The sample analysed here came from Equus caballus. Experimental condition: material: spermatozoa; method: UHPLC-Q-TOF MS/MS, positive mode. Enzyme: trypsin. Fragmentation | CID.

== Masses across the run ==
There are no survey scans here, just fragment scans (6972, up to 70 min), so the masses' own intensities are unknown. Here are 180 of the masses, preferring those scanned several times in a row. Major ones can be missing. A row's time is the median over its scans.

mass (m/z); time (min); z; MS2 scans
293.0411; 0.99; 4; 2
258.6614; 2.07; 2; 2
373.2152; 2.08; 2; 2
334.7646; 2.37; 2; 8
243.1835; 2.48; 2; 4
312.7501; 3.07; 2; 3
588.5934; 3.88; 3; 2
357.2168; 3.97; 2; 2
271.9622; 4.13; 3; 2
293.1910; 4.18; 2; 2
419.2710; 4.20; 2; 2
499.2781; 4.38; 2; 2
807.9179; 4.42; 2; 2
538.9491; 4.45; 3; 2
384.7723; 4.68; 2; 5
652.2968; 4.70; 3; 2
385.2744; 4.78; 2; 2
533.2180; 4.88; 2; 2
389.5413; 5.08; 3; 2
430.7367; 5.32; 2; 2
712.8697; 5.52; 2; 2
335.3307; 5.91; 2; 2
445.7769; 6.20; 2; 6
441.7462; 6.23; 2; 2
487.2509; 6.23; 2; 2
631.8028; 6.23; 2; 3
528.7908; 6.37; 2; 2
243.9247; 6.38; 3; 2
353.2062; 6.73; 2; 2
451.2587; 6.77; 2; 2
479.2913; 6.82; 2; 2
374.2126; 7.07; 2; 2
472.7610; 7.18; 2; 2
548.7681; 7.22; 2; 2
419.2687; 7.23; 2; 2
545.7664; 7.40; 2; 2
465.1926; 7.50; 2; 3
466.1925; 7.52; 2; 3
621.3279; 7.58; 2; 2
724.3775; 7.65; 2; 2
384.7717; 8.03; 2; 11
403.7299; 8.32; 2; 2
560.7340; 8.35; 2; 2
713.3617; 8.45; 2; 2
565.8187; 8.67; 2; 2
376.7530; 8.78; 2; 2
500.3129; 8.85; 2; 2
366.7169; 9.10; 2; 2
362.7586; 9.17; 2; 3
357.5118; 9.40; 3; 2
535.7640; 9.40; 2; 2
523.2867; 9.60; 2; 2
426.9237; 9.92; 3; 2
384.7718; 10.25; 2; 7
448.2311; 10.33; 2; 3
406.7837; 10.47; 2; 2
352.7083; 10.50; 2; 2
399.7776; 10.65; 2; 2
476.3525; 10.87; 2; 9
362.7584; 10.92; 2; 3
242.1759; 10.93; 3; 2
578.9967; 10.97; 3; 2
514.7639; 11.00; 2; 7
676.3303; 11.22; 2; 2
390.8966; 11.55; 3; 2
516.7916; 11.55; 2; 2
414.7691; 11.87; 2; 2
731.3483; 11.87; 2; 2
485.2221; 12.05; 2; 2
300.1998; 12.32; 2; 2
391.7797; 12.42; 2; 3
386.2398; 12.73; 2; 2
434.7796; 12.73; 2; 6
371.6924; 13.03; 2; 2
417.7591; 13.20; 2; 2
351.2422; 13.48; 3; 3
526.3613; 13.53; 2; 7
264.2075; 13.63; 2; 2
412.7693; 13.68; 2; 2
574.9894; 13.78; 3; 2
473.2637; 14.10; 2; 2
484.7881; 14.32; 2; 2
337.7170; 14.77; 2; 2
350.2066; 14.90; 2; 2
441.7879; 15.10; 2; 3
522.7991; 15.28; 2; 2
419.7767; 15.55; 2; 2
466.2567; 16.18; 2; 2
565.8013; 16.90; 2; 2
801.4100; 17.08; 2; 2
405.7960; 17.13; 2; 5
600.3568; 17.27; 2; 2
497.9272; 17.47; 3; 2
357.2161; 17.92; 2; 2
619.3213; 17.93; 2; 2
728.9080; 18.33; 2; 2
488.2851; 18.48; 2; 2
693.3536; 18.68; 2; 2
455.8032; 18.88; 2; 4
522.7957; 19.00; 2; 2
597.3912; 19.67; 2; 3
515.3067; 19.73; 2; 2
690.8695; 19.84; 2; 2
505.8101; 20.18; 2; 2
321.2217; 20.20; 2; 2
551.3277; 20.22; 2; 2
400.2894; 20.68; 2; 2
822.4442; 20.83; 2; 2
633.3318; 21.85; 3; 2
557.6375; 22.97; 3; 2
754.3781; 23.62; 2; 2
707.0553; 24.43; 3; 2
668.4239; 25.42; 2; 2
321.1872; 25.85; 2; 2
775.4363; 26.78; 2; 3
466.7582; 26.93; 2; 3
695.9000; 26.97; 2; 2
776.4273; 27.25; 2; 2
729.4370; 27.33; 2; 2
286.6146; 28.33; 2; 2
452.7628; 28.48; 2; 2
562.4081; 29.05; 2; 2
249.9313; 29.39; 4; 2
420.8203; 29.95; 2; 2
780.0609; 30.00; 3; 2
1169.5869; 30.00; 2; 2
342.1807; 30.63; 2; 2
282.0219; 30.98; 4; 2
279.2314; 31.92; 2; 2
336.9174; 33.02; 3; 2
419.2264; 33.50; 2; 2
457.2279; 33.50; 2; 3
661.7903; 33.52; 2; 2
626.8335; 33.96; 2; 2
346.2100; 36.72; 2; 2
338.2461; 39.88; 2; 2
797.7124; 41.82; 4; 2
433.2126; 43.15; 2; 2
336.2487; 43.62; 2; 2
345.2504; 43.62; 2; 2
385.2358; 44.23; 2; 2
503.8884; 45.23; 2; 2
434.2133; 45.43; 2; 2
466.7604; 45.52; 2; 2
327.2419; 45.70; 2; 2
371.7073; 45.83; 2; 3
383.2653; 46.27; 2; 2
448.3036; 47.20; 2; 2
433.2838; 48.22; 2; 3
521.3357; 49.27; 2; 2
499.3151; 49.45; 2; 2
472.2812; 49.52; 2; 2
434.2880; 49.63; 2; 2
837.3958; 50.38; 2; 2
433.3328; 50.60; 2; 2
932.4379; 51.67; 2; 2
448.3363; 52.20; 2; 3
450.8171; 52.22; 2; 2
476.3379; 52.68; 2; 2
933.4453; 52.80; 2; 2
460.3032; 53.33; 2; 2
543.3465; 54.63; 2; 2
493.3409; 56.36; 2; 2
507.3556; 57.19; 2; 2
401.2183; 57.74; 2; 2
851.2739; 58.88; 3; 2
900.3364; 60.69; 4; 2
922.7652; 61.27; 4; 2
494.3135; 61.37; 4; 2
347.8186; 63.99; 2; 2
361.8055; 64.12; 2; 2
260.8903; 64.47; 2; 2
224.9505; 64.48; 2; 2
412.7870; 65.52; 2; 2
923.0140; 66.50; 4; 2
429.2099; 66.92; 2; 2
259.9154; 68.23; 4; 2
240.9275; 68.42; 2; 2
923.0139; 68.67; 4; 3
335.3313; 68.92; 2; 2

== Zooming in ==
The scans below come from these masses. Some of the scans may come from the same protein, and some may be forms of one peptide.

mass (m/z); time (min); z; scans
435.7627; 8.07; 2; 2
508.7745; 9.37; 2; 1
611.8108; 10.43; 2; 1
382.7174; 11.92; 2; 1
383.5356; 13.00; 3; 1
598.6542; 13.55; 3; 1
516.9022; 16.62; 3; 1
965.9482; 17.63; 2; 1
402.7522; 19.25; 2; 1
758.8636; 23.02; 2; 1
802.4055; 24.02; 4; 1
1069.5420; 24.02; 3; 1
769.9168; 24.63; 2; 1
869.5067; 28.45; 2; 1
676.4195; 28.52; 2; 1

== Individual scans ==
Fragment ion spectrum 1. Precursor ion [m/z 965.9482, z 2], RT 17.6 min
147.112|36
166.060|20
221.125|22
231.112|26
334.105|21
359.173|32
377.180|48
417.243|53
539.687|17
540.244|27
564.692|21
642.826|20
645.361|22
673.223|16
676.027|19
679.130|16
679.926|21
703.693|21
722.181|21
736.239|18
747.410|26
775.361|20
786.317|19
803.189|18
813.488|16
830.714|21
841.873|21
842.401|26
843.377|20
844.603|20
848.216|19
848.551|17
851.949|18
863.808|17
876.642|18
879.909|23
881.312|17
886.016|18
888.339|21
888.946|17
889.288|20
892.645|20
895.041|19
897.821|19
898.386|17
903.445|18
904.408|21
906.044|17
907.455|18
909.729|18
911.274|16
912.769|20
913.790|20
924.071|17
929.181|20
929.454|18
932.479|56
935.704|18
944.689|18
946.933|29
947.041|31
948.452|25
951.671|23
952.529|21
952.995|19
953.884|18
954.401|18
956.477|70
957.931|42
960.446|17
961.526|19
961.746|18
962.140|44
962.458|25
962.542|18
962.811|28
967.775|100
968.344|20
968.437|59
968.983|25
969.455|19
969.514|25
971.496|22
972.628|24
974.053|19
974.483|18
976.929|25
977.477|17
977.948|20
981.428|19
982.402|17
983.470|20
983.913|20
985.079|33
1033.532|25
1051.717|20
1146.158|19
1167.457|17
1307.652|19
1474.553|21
Assignments: 147.11 -> y1, 221.13 -> a2, 231.11 -> b2-H2O, 359.17 -> b3-H2O, 377.18 -> b3, 417.24 -> y4, 540.24 -> b4, 645.36 -> y6, 841.87 -> y14++, 932.48 -> y8, 1033.53 -> y9, 1167.46 -> b9-H2O
Proposed sequence: FTQYDENTWTEVNGVK
Estimated probability: 0.99

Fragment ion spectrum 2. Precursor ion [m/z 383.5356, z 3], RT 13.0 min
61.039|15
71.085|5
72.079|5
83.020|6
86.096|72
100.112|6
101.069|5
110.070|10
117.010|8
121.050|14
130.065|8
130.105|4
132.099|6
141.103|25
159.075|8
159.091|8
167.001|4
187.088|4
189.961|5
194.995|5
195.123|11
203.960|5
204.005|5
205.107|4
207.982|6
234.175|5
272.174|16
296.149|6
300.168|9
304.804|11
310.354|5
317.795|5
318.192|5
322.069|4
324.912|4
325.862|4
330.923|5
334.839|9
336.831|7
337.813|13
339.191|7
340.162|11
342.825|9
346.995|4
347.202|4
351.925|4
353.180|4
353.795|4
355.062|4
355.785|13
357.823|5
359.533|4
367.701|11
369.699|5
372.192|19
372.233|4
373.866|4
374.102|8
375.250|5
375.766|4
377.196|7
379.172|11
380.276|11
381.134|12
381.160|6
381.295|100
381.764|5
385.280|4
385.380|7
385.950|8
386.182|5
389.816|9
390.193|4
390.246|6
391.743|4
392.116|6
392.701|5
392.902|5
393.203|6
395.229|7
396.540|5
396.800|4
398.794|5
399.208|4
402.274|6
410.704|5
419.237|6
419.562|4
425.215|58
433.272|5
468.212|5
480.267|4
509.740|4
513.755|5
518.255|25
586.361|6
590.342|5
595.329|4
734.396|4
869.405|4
Assignments: 72.08 -> immonium V, 86.10 -> immonium L/I, 159.09 -> immonium W, 272.17 -> a2, 300.17 -> b2, 339.19 -> y6++, 367.70 -> y7++, 425.22 -> y8++, 509.74 -> y9-NH3++, 518.26 -> y9++, 590.34 -> y5, 734.40 -> y7
Proposed sequence: LWDGSGMVKR
Estimated probability: 0.95

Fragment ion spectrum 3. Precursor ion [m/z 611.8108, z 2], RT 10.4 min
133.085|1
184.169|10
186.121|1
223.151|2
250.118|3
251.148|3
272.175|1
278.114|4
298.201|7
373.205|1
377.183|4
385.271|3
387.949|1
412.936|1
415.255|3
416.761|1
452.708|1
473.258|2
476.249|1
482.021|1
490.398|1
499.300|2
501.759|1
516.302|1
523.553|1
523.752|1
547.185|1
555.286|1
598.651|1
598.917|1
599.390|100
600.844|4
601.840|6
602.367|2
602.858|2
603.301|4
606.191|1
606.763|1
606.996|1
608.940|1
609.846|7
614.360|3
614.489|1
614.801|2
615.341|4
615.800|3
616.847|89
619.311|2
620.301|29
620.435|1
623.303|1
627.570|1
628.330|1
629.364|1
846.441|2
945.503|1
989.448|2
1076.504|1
Assignments: 250.12 -> a2, 278.11 -> b2, 373.21 -> y3, 377.18 -> b3, 473.26 -> y8++, 476.25 -> b4, 603.30 -> precursor-NH3++, 846.44 -> y7, 945.50 -> y8, 1076.50 -> b9
Proposed sequence: NYVVDKMPEK
Estimated probability: 0.90

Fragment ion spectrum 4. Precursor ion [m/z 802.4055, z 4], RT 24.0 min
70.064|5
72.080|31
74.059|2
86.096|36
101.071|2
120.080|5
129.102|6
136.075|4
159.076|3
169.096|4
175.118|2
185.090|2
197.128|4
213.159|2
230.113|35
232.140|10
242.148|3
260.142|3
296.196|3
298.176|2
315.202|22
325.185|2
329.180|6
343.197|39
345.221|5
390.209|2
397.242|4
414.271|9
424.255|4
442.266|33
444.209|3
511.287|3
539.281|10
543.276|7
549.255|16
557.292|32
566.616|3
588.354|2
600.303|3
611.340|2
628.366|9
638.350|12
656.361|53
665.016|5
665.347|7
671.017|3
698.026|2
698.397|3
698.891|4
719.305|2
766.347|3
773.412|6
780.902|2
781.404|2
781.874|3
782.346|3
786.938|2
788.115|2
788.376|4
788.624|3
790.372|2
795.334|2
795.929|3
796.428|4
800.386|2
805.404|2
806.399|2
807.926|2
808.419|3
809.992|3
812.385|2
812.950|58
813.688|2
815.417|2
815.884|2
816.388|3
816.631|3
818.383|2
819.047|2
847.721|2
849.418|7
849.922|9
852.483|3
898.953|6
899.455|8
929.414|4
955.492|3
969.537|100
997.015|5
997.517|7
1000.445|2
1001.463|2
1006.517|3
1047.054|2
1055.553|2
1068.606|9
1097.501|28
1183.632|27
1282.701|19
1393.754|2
Assignments: 70.06 -> immonium P, 72.08 -> immonium V, 74.06 -> immonium T, 86.10 -> immonium L/I, 101.07 -> immonium Q, 120.08 -> immonium F, 136.08 -> immonium Y, 175.12 -> y1, 260.14 -> b2, 298.18 -> internal PVT, 390.21 -> y3, 549.26 -> y9++, 566.62 -> b16+++, 671.02 -> b19+++, 766.35 -> y6, 849.42 -> b16++, 849.92 -> b16++ 13C, 898.95 -> b17++, 899.46 -> b17++ 13C, 929.41 -> y7, 955.49 -> b18++, 997.02 -> b19-H2O++, 997.52 -> b19-H2O++ 13C, 1000.45 -> y8, 1055.55 -> b20++, 1097.50 -> y9
Proposed sequence: MKETAEAFLGHPVTNAVITVPAYFNDSQR
Estimated probability: 0.90

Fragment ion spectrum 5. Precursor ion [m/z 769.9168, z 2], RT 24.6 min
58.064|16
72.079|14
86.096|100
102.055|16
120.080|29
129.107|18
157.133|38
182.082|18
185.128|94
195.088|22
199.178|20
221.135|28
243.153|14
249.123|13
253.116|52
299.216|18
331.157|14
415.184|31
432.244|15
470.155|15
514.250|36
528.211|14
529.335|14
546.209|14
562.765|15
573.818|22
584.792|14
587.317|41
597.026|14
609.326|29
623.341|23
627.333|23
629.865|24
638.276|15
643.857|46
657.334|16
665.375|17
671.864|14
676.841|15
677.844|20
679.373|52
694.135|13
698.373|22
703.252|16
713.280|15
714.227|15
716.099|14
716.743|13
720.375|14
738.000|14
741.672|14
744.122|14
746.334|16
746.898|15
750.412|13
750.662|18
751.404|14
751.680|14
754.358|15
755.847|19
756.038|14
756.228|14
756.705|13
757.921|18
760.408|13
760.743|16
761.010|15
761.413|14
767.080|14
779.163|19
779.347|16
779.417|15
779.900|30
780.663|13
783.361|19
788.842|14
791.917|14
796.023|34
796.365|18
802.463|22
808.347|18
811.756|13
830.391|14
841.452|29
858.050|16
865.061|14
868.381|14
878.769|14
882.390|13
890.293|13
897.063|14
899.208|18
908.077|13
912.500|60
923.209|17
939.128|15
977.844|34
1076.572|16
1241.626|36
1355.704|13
Assignments: 72.08 -> immonium V, 86.10 -> immonium L/I, 157.13 -> a2, 182.08 -> y1, 185.13 -> b2, 253.12 -> y2, 415.18 -> internal ALDD, 587.32 -> b12++, 609.33 -> b6-H2O, 627.33 -> b6, 643.86 -> b13++, 657.33 -> y6, 677.84 -> y13++, 679.37 -> b14++, 698.37 -> b7, 751.40 -> b8-H2O, 761.41 -> precursor-NH3++, 841.45 -> y8, 912.50 -> y9, 1076.57 -> b11, 1241.63 -> y12
Proposed sequence: LALDDVAALHGPIAY
Estimated probability: 0.99

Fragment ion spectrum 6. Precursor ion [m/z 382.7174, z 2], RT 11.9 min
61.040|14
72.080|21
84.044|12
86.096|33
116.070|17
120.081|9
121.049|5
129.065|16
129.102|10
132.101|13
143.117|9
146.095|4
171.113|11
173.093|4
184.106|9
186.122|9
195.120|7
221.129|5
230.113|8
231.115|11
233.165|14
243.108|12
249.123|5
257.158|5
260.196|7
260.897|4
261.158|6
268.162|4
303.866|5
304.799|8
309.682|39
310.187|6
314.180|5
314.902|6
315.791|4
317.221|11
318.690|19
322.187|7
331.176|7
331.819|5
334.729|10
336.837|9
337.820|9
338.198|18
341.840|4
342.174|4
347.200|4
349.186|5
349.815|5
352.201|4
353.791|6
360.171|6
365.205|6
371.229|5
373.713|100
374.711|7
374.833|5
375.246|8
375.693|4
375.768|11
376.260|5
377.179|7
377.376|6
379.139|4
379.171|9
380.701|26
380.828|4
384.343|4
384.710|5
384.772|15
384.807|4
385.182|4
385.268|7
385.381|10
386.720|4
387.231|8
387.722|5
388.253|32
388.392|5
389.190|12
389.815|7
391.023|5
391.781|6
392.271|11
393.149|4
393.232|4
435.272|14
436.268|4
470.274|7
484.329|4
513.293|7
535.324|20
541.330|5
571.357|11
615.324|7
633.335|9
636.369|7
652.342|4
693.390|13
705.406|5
Assignments: 86.10 -> immonium L/I, 120.08 -> immonium F, 129.07 -> b2, 132.10 -> y1, 230.11 -> b3, 257.16 -> internal AGK, 260.20 -> y2, 268.16 -> y5++, 309.68 -> y6-H2O++, 317.22 -> y3, 318.69 -> y6++, 338.20 -> y7-H2O++, 347.20 -> y7++, 349.19 -> a4, 371.23 -> y4-NH3, 373.71 -> precursor-H2O++, 377.18 -> b4, 388.25 -> y4, 535.32 -> y5, 615.32 -> b7-H2O, 633.34 -> b7, 636.37 -> y6, 693.39 -> y7
Proposed sequence: AGTFAGKI
Estimated probability: 0.99

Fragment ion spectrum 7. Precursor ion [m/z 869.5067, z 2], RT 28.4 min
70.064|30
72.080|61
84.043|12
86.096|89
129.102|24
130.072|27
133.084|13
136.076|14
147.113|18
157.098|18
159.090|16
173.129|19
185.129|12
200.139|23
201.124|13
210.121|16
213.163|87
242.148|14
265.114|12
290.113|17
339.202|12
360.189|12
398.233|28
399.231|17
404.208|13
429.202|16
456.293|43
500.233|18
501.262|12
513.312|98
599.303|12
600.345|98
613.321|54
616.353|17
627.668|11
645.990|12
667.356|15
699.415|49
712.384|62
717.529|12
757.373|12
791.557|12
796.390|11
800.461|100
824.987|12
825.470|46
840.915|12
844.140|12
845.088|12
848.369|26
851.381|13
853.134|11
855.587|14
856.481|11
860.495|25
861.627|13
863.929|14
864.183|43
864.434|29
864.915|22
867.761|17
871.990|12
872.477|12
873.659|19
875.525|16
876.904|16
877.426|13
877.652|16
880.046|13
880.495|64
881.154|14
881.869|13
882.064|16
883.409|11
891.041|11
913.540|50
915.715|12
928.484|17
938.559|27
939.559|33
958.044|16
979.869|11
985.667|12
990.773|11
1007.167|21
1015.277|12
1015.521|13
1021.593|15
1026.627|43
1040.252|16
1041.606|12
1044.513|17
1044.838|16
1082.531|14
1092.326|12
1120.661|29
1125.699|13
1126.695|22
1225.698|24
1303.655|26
Assignments: 70.06 -> immonium P, 72.08 -> immonium V, 84.04 -> immonium E-H2O, 86.10 -> immonium L/I, 173.13 -> internal TV-CO, 185.13 -> b2, 201.12 -> internal TV, 339.20 -> internal GPAL, 456.29 -> y4, 500.23 -> b5, 513.31 -> y5, 600.35 -> y6, 613.32 -> b6, 699.42 -> y7, 712.38 -> b7, 800.46 -> y8, 824.99 -> y16-H2O++, 825.47 -> b8, 860.50 -> precursor-H2O++, 913.54 -> y9, 938.56 -> b9, 1021.59 -> b10-H2O, 1026.63 -> y10, 1120.66 -> b11-H2O, 1125.70 -> y11, 1225.70 -> b12
Proposed sequence: ALEADLVLLTVSGPALR
Estimated probability: 0.99

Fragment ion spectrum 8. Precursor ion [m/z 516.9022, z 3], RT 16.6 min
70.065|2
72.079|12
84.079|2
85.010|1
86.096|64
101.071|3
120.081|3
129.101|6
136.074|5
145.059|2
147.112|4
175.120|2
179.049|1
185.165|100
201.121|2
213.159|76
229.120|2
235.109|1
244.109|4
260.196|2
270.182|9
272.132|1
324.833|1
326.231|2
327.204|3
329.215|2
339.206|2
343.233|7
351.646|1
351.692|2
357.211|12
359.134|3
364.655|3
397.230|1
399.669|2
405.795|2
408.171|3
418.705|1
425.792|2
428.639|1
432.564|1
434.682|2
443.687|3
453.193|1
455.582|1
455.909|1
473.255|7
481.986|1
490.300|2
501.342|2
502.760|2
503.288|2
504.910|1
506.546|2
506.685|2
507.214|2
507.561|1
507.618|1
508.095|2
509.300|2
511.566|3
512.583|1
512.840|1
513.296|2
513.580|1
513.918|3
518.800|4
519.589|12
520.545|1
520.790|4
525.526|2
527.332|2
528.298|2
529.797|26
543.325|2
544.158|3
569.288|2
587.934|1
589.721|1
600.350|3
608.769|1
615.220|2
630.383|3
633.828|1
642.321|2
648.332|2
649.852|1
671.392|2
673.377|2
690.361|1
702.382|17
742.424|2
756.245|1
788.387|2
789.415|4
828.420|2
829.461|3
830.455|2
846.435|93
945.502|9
Assignments: 70.07 -> immonium P, 86.10 -> immonium L/I, 101.07 -> immonium Q, 129.10 -> y1-H2O, 136.07 -> immonium Y, 147.11 -> y1, 260.20 -> y2, 397.23 -> y6++, 501.34 -> y4, 544.16 -> b4, 630.38 -> y5, 756.25 -> b6
Proposed sequence: C(+57.02)MHDPDYEQLLK
Estimated probability: 0.90

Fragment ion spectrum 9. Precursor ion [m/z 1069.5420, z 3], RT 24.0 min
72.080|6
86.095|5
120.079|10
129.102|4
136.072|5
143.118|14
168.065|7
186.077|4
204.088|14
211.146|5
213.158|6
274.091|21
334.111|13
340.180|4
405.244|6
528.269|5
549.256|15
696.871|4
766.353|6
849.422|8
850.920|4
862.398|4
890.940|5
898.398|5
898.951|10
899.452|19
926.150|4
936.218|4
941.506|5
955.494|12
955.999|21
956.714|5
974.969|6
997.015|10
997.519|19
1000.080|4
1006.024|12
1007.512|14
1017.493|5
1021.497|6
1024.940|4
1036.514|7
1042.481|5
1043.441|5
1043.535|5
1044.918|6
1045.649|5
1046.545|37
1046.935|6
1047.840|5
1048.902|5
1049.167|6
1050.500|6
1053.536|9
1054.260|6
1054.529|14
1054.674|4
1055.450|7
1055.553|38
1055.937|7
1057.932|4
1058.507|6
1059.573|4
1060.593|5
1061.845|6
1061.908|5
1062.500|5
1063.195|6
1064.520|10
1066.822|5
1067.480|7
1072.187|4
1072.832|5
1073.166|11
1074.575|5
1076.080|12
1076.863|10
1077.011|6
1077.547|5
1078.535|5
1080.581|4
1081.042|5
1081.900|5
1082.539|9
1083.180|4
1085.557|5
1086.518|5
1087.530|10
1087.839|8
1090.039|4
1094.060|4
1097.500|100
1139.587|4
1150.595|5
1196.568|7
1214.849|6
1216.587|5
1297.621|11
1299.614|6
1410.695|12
Same neutral mass as scan 4, in a different charge state and at about the same time. Recurring here: scan 4's b16++, b17++, b18++, b20++, y6, y9 and y9++.
Assignments: 72.08 -> immonium V, 86.10 -> immonium L/I, 120.08 -> immonium F, 549.26 -> y9++, 766.35 -> y6, 849.42 -> b16++, 898.95 -> b17++, 899.45 -> b17++ 13C, 955.49 -> b18++, 956.00 -> b18++ 13C, 997.02 -> b19-H2O++, 997.52 -> b19-NH3++, 1006.02 -> b19++, 1021.50 -> b9, 1046.55 -> b20-H2O++, 1055.55 -> b20++, 1078.54 -> b10, 1097.50 -> y9, 1139.59 -> b22++, 1196.57 -> y10, 1297.62 -> y11, 1410.70 -> y12
Proposed sequence: MKETAEAFLGHPVTNAVITVPAYFNDSQR
Estimated probability: 0.90

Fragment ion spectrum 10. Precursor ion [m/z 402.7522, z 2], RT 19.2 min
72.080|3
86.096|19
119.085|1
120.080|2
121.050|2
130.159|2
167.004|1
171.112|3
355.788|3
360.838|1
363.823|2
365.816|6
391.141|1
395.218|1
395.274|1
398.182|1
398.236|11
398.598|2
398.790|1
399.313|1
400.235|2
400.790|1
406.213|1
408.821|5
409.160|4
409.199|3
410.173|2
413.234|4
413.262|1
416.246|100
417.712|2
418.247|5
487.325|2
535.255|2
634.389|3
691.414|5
Assignments: 72.08 -> immonium V, 86.10 -> immonium L/I, 120.08 -> immonium F, 171.11 -> b2, 487.33 -> y5, 634.39 -> y6, 691.41 -> y7
Proposed sequence: LGFAGLVK
Estimated probability: 0.55

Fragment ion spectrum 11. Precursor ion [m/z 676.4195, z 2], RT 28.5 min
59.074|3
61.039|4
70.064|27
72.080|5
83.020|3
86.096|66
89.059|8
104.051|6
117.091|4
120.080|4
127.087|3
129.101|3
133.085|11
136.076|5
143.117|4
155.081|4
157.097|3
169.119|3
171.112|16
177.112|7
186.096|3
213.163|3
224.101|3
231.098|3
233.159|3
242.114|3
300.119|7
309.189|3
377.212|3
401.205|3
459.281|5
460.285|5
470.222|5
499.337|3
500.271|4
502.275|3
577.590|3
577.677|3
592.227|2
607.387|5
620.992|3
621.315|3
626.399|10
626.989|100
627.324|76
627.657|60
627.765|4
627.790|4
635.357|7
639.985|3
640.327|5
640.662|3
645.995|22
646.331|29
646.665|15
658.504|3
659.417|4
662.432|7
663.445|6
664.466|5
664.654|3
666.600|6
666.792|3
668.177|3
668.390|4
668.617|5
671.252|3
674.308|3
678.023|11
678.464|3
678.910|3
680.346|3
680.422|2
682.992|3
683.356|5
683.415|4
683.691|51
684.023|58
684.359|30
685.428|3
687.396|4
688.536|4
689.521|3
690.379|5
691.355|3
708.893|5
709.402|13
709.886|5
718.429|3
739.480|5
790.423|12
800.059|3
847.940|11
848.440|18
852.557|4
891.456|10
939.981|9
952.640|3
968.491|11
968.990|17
Assignments: 70.06 -> immonium P, 72.08 -> immonium V, 86.10 -> immonium L/I, 401.21 -> b4, 500.27 -> b5, 626.40 -> y6, 739.48 -> y7, 852.56 -> y8
Proposed sequence: IDATVLLGALPLR
Estimated probability: 0.90

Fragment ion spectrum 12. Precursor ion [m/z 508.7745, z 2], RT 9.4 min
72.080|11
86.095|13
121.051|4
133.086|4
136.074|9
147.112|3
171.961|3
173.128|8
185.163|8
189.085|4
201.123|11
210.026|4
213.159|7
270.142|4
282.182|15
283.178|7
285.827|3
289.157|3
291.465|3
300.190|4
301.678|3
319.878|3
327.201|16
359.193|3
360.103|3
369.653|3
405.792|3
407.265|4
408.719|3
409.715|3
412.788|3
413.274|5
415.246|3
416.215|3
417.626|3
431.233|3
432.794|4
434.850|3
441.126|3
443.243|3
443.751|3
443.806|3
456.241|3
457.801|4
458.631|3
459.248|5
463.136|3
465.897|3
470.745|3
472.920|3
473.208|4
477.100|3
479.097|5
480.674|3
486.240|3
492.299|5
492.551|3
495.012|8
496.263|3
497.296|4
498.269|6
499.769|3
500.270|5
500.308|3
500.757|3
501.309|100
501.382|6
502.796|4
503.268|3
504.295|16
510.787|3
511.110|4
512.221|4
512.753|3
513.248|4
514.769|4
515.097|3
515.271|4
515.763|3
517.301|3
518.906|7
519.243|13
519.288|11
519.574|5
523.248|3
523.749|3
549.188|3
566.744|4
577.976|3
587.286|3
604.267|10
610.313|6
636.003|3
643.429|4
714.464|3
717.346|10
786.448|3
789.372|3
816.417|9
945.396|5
Assignments: 72.08 -> immonium V, 86.10 -> immonium L/I, 173.13 -> a2, 201.12 -> b2, 282.18 -> b3-H2O, 289.16 -> y2, 300.19 -> b3, 413.27 -> b4, 499.77 -> precursor-H2O++, 604.27 -> y5, 717.35 -> y6, 816.42 -> y7
Proposed sequence: VTVLEADNR
Estimated probability: 0.90

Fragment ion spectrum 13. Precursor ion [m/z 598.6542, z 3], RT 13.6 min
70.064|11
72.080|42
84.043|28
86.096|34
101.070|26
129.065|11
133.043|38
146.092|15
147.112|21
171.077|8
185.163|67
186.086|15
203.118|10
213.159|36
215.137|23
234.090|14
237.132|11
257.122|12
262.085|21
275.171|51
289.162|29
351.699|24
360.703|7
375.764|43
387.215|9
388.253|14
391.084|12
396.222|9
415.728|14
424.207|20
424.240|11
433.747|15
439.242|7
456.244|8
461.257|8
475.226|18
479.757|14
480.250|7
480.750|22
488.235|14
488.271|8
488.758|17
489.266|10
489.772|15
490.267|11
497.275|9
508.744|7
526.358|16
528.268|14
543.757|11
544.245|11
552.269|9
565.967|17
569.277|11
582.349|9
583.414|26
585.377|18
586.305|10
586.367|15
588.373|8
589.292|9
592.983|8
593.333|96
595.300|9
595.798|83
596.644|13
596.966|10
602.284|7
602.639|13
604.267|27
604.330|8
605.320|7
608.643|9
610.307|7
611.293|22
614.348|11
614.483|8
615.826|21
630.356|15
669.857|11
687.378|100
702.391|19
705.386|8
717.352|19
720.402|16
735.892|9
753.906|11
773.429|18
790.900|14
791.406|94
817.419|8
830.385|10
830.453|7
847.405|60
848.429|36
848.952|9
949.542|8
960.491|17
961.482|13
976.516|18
Compared with scan 12, the neutral mass is about 777.41 Da heavier. Shared peaks include scan 12's y2, y5 and y6.
Assignments: 72.08 -> immonium V, 84.04 -> immonium E-H2O, 86.10 -> immonium L/I, 185.16 -> a2, 213.16 -> b2, 289.16 -> y2, 439.24 -> b9++, 456.24 -> b5, 475.23 -> y4, 489.77 -> b10++, 592.98 -> precursor-NH3+++, 604.27 -> y5, 669.86 -> y12++, 687.38 -> b14-NH3++, 705.39 -> y13++, 717.35 -> y6, 791.41 -> y15++
Proposed sequence: VLGDAGHKVTVLEADNR
Estimated probability: 0.99

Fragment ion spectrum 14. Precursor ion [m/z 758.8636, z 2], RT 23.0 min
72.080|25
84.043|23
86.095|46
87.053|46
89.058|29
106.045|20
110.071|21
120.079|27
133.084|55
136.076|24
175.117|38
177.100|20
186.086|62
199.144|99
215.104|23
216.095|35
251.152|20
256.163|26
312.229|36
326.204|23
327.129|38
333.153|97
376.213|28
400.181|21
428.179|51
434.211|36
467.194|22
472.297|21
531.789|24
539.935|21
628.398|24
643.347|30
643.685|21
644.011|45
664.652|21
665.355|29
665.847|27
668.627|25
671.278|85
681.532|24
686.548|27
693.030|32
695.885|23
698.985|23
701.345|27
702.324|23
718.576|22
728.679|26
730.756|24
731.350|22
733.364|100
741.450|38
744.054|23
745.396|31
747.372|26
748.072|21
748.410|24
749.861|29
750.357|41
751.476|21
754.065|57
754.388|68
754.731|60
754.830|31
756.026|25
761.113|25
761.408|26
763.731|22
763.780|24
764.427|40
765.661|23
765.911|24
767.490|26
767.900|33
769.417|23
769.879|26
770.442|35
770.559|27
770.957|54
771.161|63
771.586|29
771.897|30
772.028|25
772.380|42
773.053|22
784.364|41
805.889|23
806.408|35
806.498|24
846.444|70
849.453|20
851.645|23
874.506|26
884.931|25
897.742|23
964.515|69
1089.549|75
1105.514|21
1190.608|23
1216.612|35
Assignments: 84.04 -> immonium E-H2O, 86.10 -> immonium L/I, 175.12 -> y1, 327.13 -> b3, 400.18 -> a4, 428.18 -> b4, 434.21 -> y4, 467.19 -> b5-H2O, 671.28 -> b6, 701.35 -> y13++, 733.36 -> y7, 749.86 -> precursor-H2O++, 750.36 -> precursor-NH3++, 784.36 -> b7, 846.44 -> y8, 1089.55 -> y10, 1190.61 -> y11
Proposed sequence: DPNTGWIGELGAMR
Estimated probability: 0.99

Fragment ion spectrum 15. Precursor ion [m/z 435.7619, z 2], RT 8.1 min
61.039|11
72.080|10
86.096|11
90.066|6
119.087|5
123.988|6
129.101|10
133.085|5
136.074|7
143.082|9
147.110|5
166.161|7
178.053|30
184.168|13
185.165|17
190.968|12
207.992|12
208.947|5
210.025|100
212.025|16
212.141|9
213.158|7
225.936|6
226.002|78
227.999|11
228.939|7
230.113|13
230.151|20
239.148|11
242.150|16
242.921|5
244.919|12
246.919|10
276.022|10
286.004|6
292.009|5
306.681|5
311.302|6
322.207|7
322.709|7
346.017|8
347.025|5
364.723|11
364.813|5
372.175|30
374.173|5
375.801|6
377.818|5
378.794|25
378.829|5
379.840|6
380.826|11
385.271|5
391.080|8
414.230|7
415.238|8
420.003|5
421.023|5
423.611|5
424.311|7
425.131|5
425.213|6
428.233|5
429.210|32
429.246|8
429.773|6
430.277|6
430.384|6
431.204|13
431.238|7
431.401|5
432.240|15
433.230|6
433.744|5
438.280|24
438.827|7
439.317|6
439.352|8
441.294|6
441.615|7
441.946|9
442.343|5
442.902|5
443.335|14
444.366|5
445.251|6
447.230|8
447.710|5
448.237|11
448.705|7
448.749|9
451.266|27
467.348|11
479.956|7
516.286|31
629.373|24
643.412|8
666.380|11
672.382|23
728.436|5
Assignments: 72.08 -> immonium V, 86.10 -> immonium L/I, 143.08 -> b2, 242.15 -> b3, 306.68 -> y5-NH3++, 364.72 -> y6++, 516.29 -> y4, 629.37 -> y5, 728.44 -> y6
Proposed sequence: AAVLINNR
Estimated probability: 0.80

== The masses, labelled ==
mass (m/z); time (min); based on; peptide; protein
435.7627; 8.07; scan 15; AAVLINNR (uncertain); IL4I1, if the peptide is right
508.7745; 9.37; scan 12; VTVLEADNR; IL4I1
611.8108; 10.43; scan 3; NYVVDKMPEK; IL4I1
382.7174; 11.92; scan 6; AGTFAGKI; GARIN5B
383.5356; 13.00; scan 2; LWDGSGMVKR; IL4I1
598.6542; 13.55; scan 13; VLGDAGHKVTVLEADNR; IL4I1
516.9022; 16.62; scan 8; C(+57.02)MHDPDYEQLLK; IL4I1
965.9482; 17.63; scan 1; FTQYDENTWTEVNGVK; IL4I1
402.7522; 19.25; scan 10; LGFAGLVK (uncertain); CCT5, if the peptide is right
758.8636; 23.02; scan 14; DPNTGWIGELGAMR; IL4I1
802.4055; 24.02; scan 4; MKETAEAFLGHPVTNAVITVPAYFNDSQR; HSPA1L
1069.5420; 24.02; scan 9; MKETAEAFLGHPVTNAVITVPAYFNDSQR; HSPA1L
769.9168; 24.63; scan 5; LALDDVAALHGPIAY; IL4I1
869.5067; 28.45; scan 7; ALEADLVLLTVSGPALR; IL4I1
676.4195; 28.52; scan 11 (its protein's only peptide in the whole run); IDATVLLGALPLR; PTPMT1 (rests on one peptide)

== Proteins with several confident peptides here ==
- Scans 1, 2, 3, 5, 7, 8, 12, 13 and 14: 9 peptides of L-amino-acid oxidase (IL4I1, A0A5F5PJ15). These scans cover residues 58-69, 99-115, 125-138, 160-175, 178-187, 334-350, 440-454 and 456-465 of its 581 residues. Scan 15 may belong here too.